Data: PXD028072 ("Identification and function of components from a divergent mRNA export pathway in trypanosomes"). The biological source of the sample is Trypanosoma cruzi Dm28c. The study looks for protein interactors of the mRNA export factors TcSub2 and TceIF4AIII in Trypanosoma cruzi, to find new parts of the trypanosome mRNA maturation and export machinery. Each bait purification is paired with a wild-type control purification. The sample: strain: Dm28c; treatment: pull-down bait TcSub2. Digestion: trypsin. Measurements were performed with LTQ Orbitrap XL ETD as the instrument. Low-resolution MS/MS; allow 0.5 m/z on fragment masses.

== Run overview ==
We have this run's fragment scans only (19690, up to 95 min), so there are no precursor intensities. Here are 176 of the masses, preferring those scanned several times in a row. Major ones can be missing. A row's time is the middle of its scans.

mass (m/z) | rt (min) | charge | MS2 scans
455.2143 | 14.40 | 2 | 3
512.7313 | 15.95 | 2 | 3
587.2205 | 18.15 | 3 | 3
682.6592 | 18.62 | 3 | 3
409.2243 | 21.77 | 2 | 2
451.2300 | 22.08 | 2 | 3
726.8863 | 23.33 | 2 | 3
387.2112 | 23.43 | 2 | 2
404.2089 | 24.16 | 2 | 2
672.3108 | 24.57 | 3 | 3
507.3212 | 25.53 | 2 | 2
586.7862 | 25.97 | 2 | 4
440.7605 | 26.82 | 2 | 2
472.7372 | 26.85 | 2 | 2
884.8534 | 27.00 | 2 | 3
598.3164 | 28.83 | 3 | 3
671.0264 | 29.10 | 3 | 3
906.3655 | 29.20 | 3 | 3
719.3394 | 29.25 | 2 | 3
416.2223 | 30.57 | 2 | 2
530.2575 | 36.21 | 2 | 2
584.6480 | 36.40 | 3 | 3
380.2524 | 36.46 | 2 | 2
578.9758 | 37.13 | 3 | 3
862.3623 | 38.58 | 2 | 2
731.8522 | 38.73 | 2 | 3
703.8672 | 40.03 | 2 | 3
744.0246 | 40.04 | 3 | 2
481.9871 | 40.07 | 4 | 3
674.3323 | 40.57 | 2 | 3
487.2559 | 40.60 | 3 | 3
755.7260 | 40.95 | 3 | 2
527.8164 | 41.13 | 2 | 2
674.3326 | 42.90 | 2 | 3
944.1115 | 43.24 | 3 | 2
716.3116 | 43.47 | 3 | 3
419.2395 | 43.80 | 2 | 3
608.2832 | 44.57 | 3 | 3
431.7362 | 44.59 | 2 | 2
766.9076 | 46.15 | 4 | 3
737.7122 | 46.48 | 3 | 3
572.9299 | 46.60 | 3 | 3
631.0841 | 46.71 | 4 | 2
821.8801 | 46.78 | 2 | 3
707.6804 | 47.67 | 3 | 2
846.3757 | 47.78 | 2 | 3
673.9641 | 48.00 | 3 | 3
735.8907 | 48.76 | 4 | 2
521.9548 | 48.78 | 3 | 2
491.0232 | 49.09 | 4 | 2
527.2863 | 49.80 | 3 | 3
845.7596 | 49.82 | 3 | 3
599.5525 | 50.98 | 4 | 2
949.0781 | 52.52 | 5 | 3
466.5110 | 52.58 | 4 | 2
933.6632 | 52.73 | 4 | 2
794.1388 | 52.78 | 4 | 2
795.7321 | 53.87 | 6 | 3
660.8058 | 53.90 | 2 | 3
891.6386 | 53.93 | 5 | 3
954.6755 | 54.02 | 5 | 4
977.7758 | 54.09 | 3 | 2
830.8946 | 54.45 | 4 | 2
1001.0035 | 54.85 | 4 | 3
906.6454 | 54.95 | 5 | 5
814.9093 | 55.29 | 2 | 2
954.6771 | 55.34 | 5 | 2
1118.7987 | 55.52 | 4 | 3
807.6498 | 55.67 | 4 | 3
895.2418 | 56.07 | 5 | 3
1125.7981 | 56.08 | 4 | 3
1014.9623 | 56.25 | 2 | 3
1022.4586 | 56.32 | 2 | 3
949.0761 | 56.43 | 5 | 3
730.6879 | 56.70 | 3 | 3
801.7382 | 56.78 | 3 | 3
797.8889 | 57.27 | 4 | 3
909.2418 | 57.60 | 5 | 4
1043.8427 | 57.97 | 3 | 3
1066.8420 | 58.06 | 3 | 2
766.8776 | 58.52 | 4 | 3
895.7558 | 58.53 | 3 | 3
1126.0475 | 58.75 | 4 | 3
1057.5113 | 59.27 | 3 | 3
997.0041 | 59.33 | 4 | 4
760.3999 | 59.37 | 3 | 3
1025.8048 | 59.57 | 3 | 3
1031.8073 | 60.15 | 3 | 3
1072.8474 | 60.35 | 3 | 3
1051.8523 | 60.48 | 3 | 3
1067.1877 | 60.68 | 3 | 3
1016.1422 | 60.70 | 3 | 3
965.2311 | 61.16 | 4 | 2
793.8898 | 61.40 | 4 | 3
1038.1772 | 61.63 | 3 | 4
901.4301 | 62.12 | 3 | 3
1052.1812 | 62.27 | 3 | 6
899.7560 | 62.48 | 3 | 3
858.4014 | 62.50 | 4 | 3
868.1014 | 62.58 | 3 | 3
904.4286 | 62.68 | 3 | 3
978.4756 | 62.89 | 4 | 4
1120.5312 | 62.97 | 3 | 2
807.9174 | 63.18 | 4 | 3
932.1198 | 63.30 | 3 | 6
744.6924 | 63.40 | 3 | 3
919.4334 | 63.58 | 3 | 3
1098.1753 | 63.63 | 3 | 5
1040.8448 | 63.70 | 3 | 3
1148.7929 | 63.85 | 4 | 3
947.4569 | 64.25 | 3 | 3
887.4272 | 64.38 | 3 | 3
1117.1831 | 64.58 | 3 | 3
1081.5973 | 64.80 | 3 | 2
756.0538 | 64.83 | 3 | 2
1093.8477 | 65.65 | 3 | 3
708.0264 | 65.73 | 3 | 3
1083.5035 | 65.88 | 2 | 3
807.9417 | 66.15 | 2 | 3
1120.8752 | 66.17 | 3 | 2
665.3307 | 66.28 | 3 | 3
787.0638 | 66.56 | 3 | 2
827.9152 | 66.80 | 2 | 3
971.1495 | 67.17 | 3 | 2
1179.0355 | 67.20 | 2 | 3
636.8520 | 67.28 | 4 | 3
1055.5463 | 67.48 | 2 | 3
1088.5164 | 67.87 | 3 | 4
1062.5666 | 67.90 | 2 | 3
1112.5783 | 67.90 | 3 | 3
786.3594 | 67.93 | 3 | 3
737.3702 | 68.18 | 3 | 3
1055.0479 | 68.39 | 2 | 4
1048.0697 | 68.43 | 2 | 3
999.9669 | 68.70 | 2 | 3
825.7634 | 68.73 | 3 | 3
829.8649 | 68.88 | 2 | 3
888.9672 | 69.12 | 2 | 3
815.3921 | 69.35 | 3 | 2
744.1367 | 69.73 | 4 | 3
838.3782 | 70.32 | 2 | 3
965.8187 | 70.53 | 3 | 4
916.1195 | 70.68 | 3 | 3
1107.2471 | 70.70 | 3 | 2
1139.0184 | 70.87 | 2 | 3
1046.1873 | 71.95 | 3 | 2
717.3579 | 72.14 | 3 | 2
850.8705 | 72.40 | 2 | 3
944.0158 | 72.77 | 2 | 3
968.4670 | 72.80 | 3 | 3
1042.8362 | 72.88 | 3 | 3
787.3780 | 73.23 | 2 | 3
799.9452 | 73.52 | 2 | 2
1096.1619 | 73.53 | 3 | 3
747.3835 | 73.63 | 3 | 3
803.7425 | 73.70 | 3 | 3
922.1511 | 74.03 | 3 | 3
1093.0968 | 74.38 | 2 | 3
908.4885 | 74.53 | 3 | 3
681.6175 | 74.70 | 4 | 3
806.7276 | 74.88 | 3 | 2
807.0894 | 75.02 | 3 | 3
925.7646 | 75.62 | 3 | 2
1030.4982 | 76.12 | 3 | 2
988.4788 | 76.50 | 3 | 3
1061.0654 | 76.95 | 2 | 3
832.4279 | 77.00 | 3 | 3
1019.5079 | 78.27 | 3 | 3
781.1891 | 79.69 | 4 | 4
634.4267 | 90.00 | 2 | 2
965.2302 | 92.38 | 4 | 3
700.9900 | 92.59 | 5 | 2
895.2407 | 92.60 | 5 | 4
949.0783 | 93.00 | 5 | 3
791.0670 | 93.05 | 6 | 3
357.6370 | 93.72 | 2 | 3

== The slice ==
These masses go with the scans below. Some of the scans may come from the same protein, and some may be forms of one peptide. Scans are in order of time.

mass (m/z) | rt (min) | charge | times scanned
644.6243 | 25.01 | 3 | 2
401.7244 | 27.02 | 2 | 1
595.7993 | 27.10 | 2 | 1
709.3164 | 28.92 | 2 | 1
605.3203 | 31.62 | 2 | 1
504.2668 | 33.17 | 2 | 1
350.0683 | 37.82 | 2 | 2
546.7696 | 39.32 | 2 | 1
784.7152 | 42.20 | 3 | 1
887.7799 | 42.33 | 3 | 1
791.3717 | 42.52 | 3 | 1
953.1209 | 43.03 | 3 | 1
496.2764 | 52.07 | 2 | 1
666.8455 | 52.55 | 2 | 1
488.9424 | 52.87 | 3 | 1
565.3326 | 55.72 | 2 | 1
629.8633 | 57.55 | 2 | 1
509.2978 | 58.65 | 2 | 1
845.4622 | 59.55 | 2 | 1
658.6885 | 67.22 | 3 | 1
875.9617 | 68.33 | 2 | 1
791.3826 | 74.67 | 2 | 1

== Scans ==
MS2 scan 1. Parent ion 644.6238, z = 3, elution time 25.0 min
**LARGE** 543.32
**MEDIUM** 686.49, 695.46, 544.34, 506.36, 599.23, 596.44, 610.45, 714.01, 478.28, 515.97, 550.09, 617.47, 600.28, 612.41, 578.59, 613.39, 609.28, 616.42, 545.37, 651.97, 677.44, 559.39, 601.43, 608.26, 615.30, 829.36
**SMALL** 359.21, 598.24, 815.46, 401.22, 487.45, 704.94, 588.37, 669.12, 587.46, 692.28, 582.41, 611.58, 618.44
Fragment annotation: no ion series assigned
Possible peptides: unidentified

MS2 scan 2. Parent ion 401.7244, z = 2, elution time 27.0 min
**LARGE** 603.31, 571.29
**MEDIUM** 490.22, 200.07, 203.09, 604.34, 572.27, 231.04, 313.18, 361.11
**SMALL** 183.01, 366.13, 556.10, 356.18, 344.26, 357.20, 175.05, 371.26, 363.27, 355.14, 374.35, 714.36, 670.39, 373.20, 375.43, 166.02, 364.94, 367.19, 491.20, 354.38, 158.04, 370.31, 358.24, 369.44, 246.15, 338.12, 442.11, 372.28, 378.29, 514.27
Fragment annotation:
y1 +R 175.05
y3 +SV 361.11
y4 +E 490.22
y5 +L 603.31
y6++ +Q 366.13
b2 +AQ 200.07
b3 +L 313.18
b4 +E 442.11
y1-NH3 158.04
y6-NH3 714.36
b2-NH3 183.01
y4 iso1 491.20
y5 iso1 604.34
Possible peptides:
* AQLESVR	0.95
Protein: Uncharacterized protein (TCDM_05339, V5AZ24)

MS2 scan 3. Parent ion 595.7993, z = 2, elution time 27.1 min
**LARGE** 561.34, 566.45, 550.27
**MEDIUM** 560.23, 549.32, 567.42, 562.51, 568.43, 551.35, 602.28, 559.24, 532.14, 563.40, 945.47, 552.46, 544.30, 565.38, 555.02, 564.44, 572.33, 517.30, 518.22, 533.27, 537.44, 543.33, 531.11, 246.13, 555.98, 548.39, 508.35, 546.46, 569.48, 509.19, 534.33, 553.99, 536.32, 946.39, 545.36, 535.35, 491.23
Fragment annotation:
y2 +AR 246.13
y5 +VQE 602.28
b8 945.47
b5-NH3 572.33
b8 iso1 946.39
Possible peptides:
* RGPYDVQEAR	0.40
Protein: Double-strand-break repair protein rad21 (TCDM_08781, V5D7E1), if the peptide is right

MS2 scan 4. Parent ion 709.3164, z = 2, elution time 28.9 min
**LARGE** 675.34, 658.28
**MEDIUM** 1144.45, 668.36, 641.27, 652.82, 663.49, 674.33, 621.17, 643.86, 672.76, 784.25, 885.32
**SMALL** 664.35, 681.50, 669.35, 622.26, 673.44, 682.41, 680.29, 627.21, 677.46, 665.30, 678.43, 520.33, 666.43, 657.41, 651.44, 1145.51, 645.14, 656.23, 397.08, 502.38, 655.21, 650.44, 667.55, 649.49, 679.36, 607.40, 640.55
Fragment annotation:
y6 621.17
y7 +Y 784.25
y8 +T 885.32
y11 +GSD 1144.45
y12++ +C[+57.0215] 652.82
y12-H2O++ 643.86
y11 iso1 1145.51
Possible peptides:
* LC[+57.0215]GSDTYTSANTK	0.99
Protein: Putative amastin (C3747_89g143, A0A2V2WK08)

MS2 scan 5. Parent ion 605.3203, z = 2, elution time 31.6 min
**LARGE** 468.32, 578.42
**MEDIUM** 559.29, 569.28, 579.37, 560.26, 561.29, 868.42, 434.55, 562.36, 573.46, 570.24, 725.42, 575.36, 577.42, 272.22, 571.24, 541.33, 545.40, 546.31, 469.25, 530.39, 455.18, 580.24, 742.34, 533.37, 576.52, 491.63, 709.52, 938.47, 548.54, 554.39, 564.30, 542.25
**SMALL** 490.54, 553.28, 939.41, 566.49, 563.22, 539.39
Fragment annotation:
y2 +PR 272.22
y4 +PV 468.32
y6 +LQ 709.52
y10++ 548.54
b7 742.34
b9 +PV 938.47
b7-NH3 725.42
y4 iso1 469.25
Possible peptides:
* NNGSQLQPVPR	0.98
Protein: Uncharacterized protein (TCDM_08028, V5BD50)

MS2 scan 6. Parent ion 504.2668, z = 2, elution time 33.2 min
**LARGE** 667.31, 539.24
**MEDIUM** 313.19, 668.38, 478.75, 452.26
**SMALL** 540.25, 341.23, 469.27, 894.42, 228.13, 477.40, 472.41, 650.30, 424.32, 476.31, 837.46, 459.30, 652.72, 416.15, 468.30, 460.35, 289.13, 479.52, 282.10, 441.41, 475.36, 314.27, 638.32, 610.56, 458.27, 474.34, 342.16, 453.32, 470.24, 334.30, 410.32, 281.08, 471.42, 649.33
Fragment annotation:
y2 +NR 289.13
y3 +Y 452.26
y4 +S 539.24
y5 +Q 667.31
y5++ 334.30
y7 +GI 837.46
y8 +G 894.42
b3 +LGG 228.13
b4 +I 341.23
b5 +Q 469.27
y5-H2O 649.33
y5-NH3 650.30
a4 313.19
y3 iso1 453.32
y4 iso1 540.25
y5 iso1 668.38
Possible peptides:
* LGGIQSYNR	0.99
Protein: Uncharacterized protein (TCDM_08028, V5BD50)

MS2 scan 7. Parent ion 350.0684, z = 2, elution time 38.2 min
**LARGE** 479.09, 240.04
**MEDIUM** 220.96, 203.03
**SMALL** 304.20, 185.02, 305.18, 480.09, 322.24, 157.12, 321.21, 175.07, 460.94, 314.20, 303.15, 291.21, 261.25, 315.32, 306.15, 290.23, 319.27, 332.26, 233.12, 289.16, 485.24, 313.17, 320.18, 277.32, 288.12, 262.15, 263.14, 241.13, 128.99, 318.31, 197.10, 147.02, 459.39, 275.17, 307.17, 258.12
Fragment annotation: no ion series assigned
Possible peptides: no confident match

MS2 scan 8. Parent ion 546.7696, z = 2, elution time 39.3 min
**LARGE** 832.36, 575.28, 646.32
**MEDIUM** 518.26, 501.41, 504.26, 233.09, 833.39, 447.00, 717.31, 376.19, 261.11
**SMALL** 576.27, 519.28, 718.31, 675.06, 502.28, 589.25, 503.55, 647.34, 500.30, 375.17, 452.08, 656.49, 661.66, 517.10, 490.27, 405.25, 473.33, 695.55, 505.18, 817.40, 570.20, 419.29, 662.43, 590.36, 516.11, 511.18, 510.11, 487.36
Fragment annotation:
y3 +EAR 375.17
y4 +E 504.26
y5 +A 575.28
y6 +A 646.32
y7 +A 717.31
y8 +D 832.36
y9++ +L 473.33
b2 +FL 261.11
b3 +D 376.19
b5 +AA 518.26
b6 +A 589.25
b5-H2O 500.30
a2 233.09
a4 419.29
a5 490.27
y4 iso1 505.18
b5 iso1 519.28
y5 iso1 576.27
y6 iso1 647.34
y8 iso1 833.39
Possible peptides:
* FLDAAAEEAR	0.99
Protein: Retrotransposon hot spot (RHS) protein (TCDM_09676, V5BE07)

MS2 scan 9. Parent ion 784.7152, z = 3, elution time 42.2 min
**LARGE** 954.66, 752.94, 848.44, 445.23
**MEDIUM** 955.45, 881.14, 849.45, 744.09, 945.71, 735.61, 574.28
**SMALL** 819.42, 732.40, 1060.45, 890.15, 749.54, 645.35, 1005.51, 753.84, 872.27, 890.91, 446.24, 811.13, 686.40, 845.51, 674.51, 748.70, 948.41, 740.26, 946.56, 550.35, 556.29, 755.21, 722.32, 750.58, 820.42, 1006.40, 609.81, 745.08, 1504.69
Fragment annotation:
y4 445.23
y5 +E 574.28
y6 +A 645.35
y7 +S 732.40
y8 +S 819.42
y9 +E 948.41
y10 +G 1005.51
y15 1504.69
y15++ 752.94
b5 550.35
b8 +VQA 848.44
b13++ 674.51
b16++ +GES 811.13
b18++ +SA 890.15
b19++ +E 954.66
y5-H2O 556.29
y15-H2O++ 744.09
b17-H2O++ 845.51
b18-H2O++ 881.14
a7 749.54
b21++ or b10 1060.45
y4 iso1 446.24
y8 iso1 820.42
b8 iso1 849.45
y10 iso1 1006.40
Possible peptides:
* HLVLSVQAPDGTEGESSAEPNSK	0.99
Protein: Uncharacterized protein (TCDM_08028, V5BD50)

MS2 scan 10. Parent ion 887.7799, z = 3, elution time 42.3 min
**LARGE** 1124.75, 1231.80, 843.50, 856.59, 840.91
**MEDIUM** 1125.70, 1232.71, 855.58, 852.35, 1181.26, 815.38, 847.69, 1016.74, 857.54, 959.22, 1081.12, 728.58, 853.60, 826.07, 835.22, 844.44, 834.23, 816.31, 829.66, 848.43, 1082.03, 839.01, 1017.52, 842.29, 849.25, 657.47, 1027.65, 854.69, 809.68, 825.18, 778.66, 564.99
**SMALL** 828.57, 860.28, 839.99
Fragment annotation:
y6 657.47
y8 +SV 843.50
y10 +PS 1027.65
y11++ +T 564.99
y14++ +PMV 728.58
y16++ +TT 829.66
y19++ +SAT 959.22
y20++ +D 1016.74
y21++ +E 1081.12
y22++ +S 1124.75
y23++ +L 1181.26
y24++ +T 1231.80
b8-NH3 815.38
y8 iso1 844.44
Possible peptides:
* AQTLSEDSATTTPMVTPSSVSPKPTK	0.99
Protein: Uncharacterized protein (TCDM_08028, V5BD50)

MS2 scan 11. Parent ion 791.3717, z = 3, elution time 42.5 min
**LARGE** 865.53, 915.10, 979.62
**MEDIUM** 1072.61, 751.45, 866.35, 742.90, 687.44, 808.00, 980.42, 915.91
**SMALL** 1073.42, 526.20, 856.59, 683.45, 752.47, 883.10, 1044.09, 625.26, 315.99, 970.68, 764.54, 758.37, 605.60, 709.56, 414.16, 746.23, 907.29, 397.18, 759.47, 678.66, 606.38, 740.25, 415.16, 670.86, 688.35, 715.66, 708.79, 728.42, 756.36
Fragment annotation:
y4 414.16
y7 +PAT 683.45
y9 +HS 907.29
y13++ 687.44
y14++ +Q 751.45
y15++ +I 808.00
y16++ +D 865.53
y17++ +V 915.10
y18++ +E 979.62
y19++ +E 1044.09
y20++ +G 1072.61
b7 758.37
y16-H2O++ 856.59
b5-H2O 526.20
b6-H2O 625.26
b7-H2O 740.25
Possible peptides:
* EVGEEVDIQYDSTHSPATPAAR	0.99
Protein: Uncharacterized protein (TCDM_08028, V5BD50)

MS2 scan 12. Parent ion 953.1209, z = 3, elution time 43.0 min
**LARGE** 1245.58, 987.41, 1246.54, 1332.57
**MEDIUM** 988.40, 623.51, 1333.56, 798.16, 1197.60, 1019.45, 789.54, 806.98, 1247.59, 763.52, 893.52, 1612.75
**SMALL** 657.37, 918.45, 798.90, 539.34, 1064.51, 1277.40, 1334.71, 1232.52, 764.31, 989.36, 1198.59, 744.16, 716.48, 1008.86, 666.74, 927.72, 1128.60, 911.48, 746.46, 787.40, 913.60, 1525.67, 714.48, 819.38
Fragment annotation:
y7 746.46
y10 +DGT 1019.45
y12 +PE 1245.58
y12++ 623.51
y13 +S 1332.57
y13++ 666.74
b9 987.41
b11 +PI 1197.60
b14 +TNL 1525.67
b14++ 763.52
b15 +S 1612.75
b15++ 806.98
b24++ 1277.40
y14-H2O++ 714.48
b9 iso1 988.40
b11 iso1 1198.59
y12 iso1 1246.54
y13 iso1 1333.56
Possible peptides:
* AEERDNSGQPITNLSPEDGTEAQLSAK	0.90
Protein: Uncharacterized protein (TCDM_05339, V5AZ24)

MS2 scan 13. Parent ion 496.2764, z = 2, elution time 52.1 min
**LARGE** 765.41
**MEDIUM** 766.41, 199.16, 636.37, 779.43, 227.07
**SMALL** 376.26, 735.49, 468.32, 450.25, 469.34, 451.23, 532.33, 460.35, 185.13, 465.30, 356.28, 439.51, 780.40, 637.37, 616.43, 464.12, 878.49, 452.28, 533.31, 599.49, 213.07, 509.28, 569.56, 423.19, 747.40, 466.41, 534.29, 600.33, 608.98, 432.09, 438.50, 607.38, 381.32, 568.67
Fragment annotation:
y4 376.26
y6 +FL 636.37
y7 +E 765.41
y8 +I 878.49
b2 +LI 227.07
b3 +E 356.28
b5 +FL 616.43
y7-H2O 747.40
a2 199.16
y6 iso1 637.37
y7 iso1 766.41
Possible peptides:
* LIEFLGDGK	0.99
Protein: CCR4-NOT transcription complex subunit 11 (TCDM_10708, V5BBD7)

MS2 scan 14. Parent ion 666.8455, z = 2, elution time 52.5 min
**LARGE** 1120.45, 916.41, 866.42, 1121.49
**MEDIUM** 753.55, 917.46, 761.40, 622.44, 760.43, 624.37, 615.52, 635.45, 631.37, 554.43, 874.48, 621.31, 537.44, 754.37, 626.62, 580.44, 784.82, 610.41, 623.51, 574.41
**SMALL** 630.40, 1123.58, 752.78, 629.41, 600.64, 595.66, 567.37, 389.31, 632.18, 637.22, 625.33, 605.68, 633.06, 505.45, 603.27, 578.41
Fragment annotation:
y5 537.44
y6 +S 624.37
y7 +E 753.55
y8 +Y 916.41
y10 +GF 1120.45
y11++ +V 610.41
b5 580.44
a4 389.31
y6 iso1 625.33
y7 iso1 754.37
y8 iso1 917.46
y10 iso1 1121.49
Possible peptides:
* LVGFYESVYGAK	0.99
Protein: Putative retrotransposon hot spot protein (RHS) (C4B63_16g307, A0A2V2VLC9)

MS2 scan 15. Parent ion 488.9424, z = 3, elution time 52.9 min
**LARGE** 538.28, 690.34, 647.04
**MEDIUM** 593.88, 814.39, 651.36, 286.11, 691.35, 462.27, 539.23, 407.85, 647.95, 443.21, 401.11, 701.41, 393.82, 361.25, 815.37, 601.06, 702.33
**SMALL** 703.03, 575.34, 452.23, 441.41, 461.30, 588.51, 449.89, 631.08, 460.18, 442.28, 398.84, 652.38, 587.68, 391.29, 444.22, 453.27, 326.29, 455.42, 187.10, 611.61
Fragment annotation:
y3 +IMK 391.29
y4 +F 538.28
y5 +I 651.36
y5++ 326.29
y11++ 647.04
b7 701.41
b8 +L 814.39
b8++ 407.85
b9-H2O++ 455.42
b8-H2O++ or y10+++ 398.84
y4 iso1 539.23
y5 iso1 652.38
b8 iso1 815.37
Possible peptides:
* ATVKGEDLIFIMK	0.99
Protein: Uncharacterized protein (TCDM_08028, V5BD50)

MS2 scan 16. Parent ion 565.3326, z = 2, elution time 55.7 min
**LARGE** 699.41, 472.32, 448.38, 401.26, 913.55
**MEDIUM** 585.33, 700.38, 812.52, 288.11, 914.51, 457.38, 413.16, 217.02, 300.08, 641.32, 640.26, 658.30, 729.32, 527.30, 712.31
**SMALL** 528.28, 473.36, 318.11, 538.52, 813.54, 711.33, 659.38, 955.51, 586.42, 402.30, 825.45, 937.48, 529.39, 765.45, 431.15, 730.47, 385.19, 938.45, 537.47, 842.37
Fragment annotation:
y2 +LR 288.11
y3 +L 401.26
y4 +A 472.32
y5 +L 585.33
y6 +N 699.41
y7 +L 812.52
y8 +T 913.55
y8++ 457.38
b2 +SE 217.02
b3 +T 318.11
b4 +L 431.15
b6 +NL 658.30
b7 +A 729.32
b8 +L 842.37
b9 +L 955.51
y8-H2O++ 448.38
b3-H2O 300.08
b4-H2O 413.16
b5-H2O 527.30
b6-H2O 640.26
b6-NH3 641.32
b7-H2O 711.33
b7-NH3 712.31
b8-NH3 825.45
b9-H2O 937.48
y3 iso1 402.30
y4 iso1 473.36
y5 iso1 586.42
y6 iso1 700.38
b7 iso1 730.47
y7 iso1 813.54
y8 iso1 914.51
Possible peptides:
* SETLNLALLR	0.99
Protein: Uncharacterized protein (TCDM_05339, V5AZ24)

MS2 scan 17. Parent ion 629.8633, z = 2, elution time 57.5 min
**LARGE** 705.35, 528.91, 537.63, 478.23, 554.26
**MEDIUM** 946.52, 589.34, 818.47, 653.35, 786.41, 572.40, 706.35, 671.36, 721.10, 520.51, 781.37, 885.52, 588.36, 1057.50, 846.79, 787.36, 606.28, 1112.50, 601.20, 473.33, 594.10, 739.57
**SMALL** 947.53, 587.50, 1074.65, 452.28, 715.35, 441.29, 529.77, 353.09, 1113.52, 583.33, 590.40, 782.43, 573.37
Fragment annotation:
y4 478.23
y5 +Q 606.28
y6 +V 705.35
y6++ 353.09
y7 +L 818.47
y8 +Q 946.52
y9 +Q 1074.65
y9++ 537.63
b4 441.29
b5 +L 554.26
b6 +V 653.35
b7 +Q 781.37
b10 +SMI 1112.50
y9-NH3 1057.50
y9-H2O++ 528.91
y6 iso1 706.35
b7 iso1 782.43
y8 iso1 947.53
b10 iso1 1113.52
Possible peptides:
* AIQQLVQSMIK	0.99
Protein: CCR4-NOT transcription complex subunit 11 (TCDM_10708, V5BBD7)

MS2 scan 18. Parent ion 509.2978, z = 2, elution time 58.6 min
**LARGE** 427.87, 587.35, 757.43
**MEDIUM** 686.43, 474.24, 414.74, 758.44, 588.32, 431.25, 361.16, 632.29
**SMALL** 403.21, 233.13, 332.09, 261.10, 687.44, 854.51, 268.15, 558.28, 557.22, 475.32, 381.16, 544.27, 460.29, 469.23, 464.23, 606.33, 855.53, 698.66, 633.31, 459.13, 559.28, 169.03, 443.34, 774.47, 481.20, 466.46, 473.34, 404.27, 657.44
Fragment annotation:
y2 +WR 361.16
y3 +L 474.24
y4 +L 587.35
y5 +V 686.43
y6 +A 757.43
y7 +P 854.51
y7++ 427.87
b2 +YP 261.10
b3 +A 332.09
b4 +V 431.25
b5 +L 544.27
b6 +L 657.44
a2 233.13
a4 403.21
y3 iso1 475.32
y4 iso1 588.32
y5 iso1 687.44
y6 iso1 758.44
y7 iso1 855.53
Possible peptides:
* YPAVLLWR	0.99
Protein: Uncharacterized protein (TCDM_08028, V5BD50)

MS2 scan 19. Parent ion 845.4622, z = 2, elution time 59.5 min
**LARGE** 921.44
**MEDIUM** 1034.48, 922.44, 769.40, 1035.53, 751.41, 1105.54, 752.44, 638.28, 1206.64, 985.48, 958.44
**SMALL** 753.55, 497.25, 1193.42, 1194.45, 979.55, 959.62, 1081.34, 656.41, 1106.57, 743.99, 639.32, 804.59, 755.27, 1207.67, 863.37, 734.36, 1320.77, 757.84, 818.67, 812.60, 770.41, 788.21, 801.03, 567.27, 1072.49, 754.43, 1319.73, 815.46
Fragment annotation:
y9 921.44
y10 +L 1034.48
y11 +A 1105.54
y12 +T 1206.64
y13 +L 1319.73
b8 656.41
b9 +L 769.40
b7-H2O 567.27
b9-H2O 751.41
y6 or b8-H2O 638.28
b9 iso1 770.41
y9 iso1 922.44
y11 iso1 1106.57
y12 iso1 1207.67
Possible peptides:
* GANGALTALPSVYSLAGK	0.90
Protein: Uncharacterized protein (TCDM_08028, V5BD50)

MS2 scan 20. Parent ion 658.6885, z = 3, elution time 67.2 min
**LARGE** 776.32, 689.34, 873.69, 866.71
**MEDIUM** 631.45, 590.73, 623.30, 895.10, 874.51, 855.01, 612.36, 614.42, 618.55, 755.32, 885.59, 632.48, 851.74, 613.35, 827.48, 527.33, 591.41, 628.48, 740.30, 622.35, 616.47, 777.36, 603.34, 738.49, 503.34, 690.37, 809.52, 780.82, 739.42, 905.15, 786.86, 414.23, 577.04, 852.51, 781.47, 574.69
Fragment annotation:
y4 503.34
y6 +GE 689.34
y7 +S 776.32
y11++ 574.69
y15++ 780.82
b4 414.23
b5 +L 527.33
b7 +DL 755.32
b16++ 786.86
b7-NH3 738.49
b8-NH3 809.52
y6 iso1 690.37
y7 iso1 777.36
Possible peptides:
* SVNILDLAATTVSGETVQR	0.90
Protein: Double-strand-break repair protein rad21 (TCDM_08781, V5D7E1)

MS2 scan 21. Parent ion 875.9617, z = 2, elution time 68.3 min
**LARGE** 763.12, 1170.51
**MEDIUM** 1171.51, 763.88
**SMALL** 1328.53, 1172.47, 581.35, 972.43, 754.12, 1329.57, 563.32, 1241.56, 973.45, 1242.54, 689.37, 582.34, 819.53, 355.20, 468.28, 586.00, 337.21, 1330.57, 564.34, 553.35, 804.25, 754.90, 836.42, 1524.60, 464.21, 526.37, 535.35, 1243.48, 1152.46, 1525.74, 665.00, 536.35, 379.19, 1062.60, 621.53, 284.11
Fragment annotation:
y3 +FGR 379.19
y5 +YF 689.37
y8 +PAD 972.43
y10 +PT 1170.51
y10++ 586.00
y11 +A 1241.56
y12 +S 1328.53
y14++ +PV 763.12
y15++ +L 819.53
b6 581.35
b11 1062.60
y10-H2O 1152.46
y14-H2O++ 754.12
b6-H2O 563.32
a6 553.35
b6 iso1 582.34
y8 iso1 973.45
y10 iso1 1171.51
y11 iso1 1242.54
y12 iso1 1329.57
Possible peptides:
* LLPVSAPTPADYFFGR	0.99
Protein: Uncharacterized protein (TCDM_08028, V5BD50)

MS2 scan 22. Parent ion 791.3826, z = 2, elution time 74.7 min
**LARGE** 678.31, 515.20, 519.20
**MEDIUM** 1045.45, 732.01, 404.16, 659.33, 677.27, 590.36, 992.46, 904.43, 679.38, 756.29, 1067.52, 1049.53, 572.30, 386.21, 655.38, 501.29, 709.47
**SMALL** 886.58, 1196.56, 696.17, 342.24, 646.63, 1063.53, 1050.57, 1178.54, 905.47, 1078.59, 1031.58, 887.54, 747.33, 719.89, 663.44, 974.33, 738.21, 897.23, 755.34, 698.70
Fragment annotation:
y3 +TQR 404.16
y4 +D 519.20
y5 +A 590.36
y6 +S 677.27
y8 +LN 904.43
y9 +Y 1067.52
y10 +E 1196.56
y11++ +I 655.38
b3 +[+42.0106]-MVI 386.21
b4 +E 515.20
b5 +Y 678.31
b8 +LNS 992.46
b9 +A 1063.53
b10 +D 1178.54
y4-H2O 501.29
y5-H2O 572.30
y6-H2O 659.33
y9-H2O 1049.53
b9-H2O 1045.45
b5 iso1 679.38
y9-H2O iso1 1050.57
Possible peptides:
* [+42.0106]-MVIEYLNSADTQR	0.99
Protein: CCR4-NOT transcription complex subunit 11 (TCDM_10708, V5BBD7)

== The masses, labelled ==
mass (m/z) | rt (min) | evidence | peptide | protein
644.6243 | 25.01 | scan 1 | unassigned | -
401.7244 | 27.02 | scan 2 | AQLESVR | Uncharacterized protein (V5AZ24)
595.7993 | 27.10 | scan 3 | RGPYDVQEAR (only a guess) | Double-strand-break repair protein rad21 (V5D7E1), if the peptide is right
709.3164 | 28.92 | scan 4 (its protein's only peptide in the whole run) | LC[+57.0215]GSDTYTSANTK | Putative amastin (A0A2V2WK08) (rests on one peptide)
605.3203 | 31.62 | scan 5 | NNGSQLQPVPR | Uncharacterized protein (V5BD50)
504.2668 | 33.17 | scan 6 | LGGIQSYNR | Uncharacterized protein (V5BD50)
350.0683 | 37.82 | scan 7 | unassigned | -
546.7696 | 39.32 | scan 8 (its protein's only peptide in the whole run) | FLDAAAEEAR | Retrotransposon hot spot (RHS) protein (V5BE07) (rests on one peptide)
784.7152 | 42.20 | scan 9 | HLVLSVQAPDGTEGESSAEPNSK | Uncharacterized protein (V5BD50)
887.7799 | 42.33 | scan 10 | AQTLSEDSATTTPMVTPSSVSPKPTK | Uncharacterized protein (V5BD50)
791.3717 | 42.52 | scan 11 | EVGEEVDIQYDSTHSPATPAAR | Uncharacterized protein (V5BD50)
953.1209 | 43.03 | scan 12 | AEERDNSGQPITNLSPEDGTEAQLSAK | Uncharacterized protein (V5AZ24)
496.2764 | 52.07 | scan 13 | LIEFLGDGK | CCR4-NOT transcription complex subunit 11 (V5BBD7)
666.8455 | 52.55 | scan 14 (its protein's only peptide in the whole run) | LVGFYESVYGAK | Putative retrotransposon hot spot protein (RHS) (A0A2V2VLC9) (rests on one peptide)
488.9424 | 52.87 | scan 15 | ATVKGEDLIFIMK | Uncharacterized protein (V5BD50)
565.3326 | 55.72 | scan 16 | SETLNLALLR | Uncharacterized protein (V5AZ24)
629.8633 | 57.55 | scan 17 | AIQQLVQSMIK | CCR4-NOT transcription complex subunit 11 (V5BBD7)
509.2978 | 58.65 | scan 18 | YPAVLLWR | Uncharacterized protein (V5BD50)
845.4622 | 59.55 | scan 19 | GANGALTALPSVYSLAGK | Uncharacterized protein (V5BD50)
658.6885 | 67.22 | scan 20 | SVNILDLAATTVSGETVQR | Double-strand-break repair protein rad21 (V5D7E1)
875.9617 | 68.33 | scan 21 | LLPVSAPTPADYFFGR | Uncharacterized protein (V5BD50)
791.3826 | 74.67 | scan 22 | [+42.0106]-MVIEYLNSADTQR | CCR4-NOT transcription complex subunit 11 (V5BBD7)

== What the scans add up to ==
- Scans 2, 12 and 16: 3 peptides of Uncharacterized protein (TCDM_05339, V5AZ24). These scans cover residues 19-28, 234-260 and 266-272 of its 299 residues.
- Scans 5, 6, 9, 10, 11, 15, 18, 19 and 21: 9 peptides of Uncharacterized protein (TCDM_08028, V5BD50). These scans cover residues 40-47, 55-93, 144-161, 206-218, 248-267, 278-303 and 354-375 of its 513 residues.
- Scans 13, 17 and 22: 3 peptides of CCR4-NOT transcription complex subunit 11 (TCDM_10708, V5BBD7). These scans cover residues 1-22 and 47-57 of its 435 residues.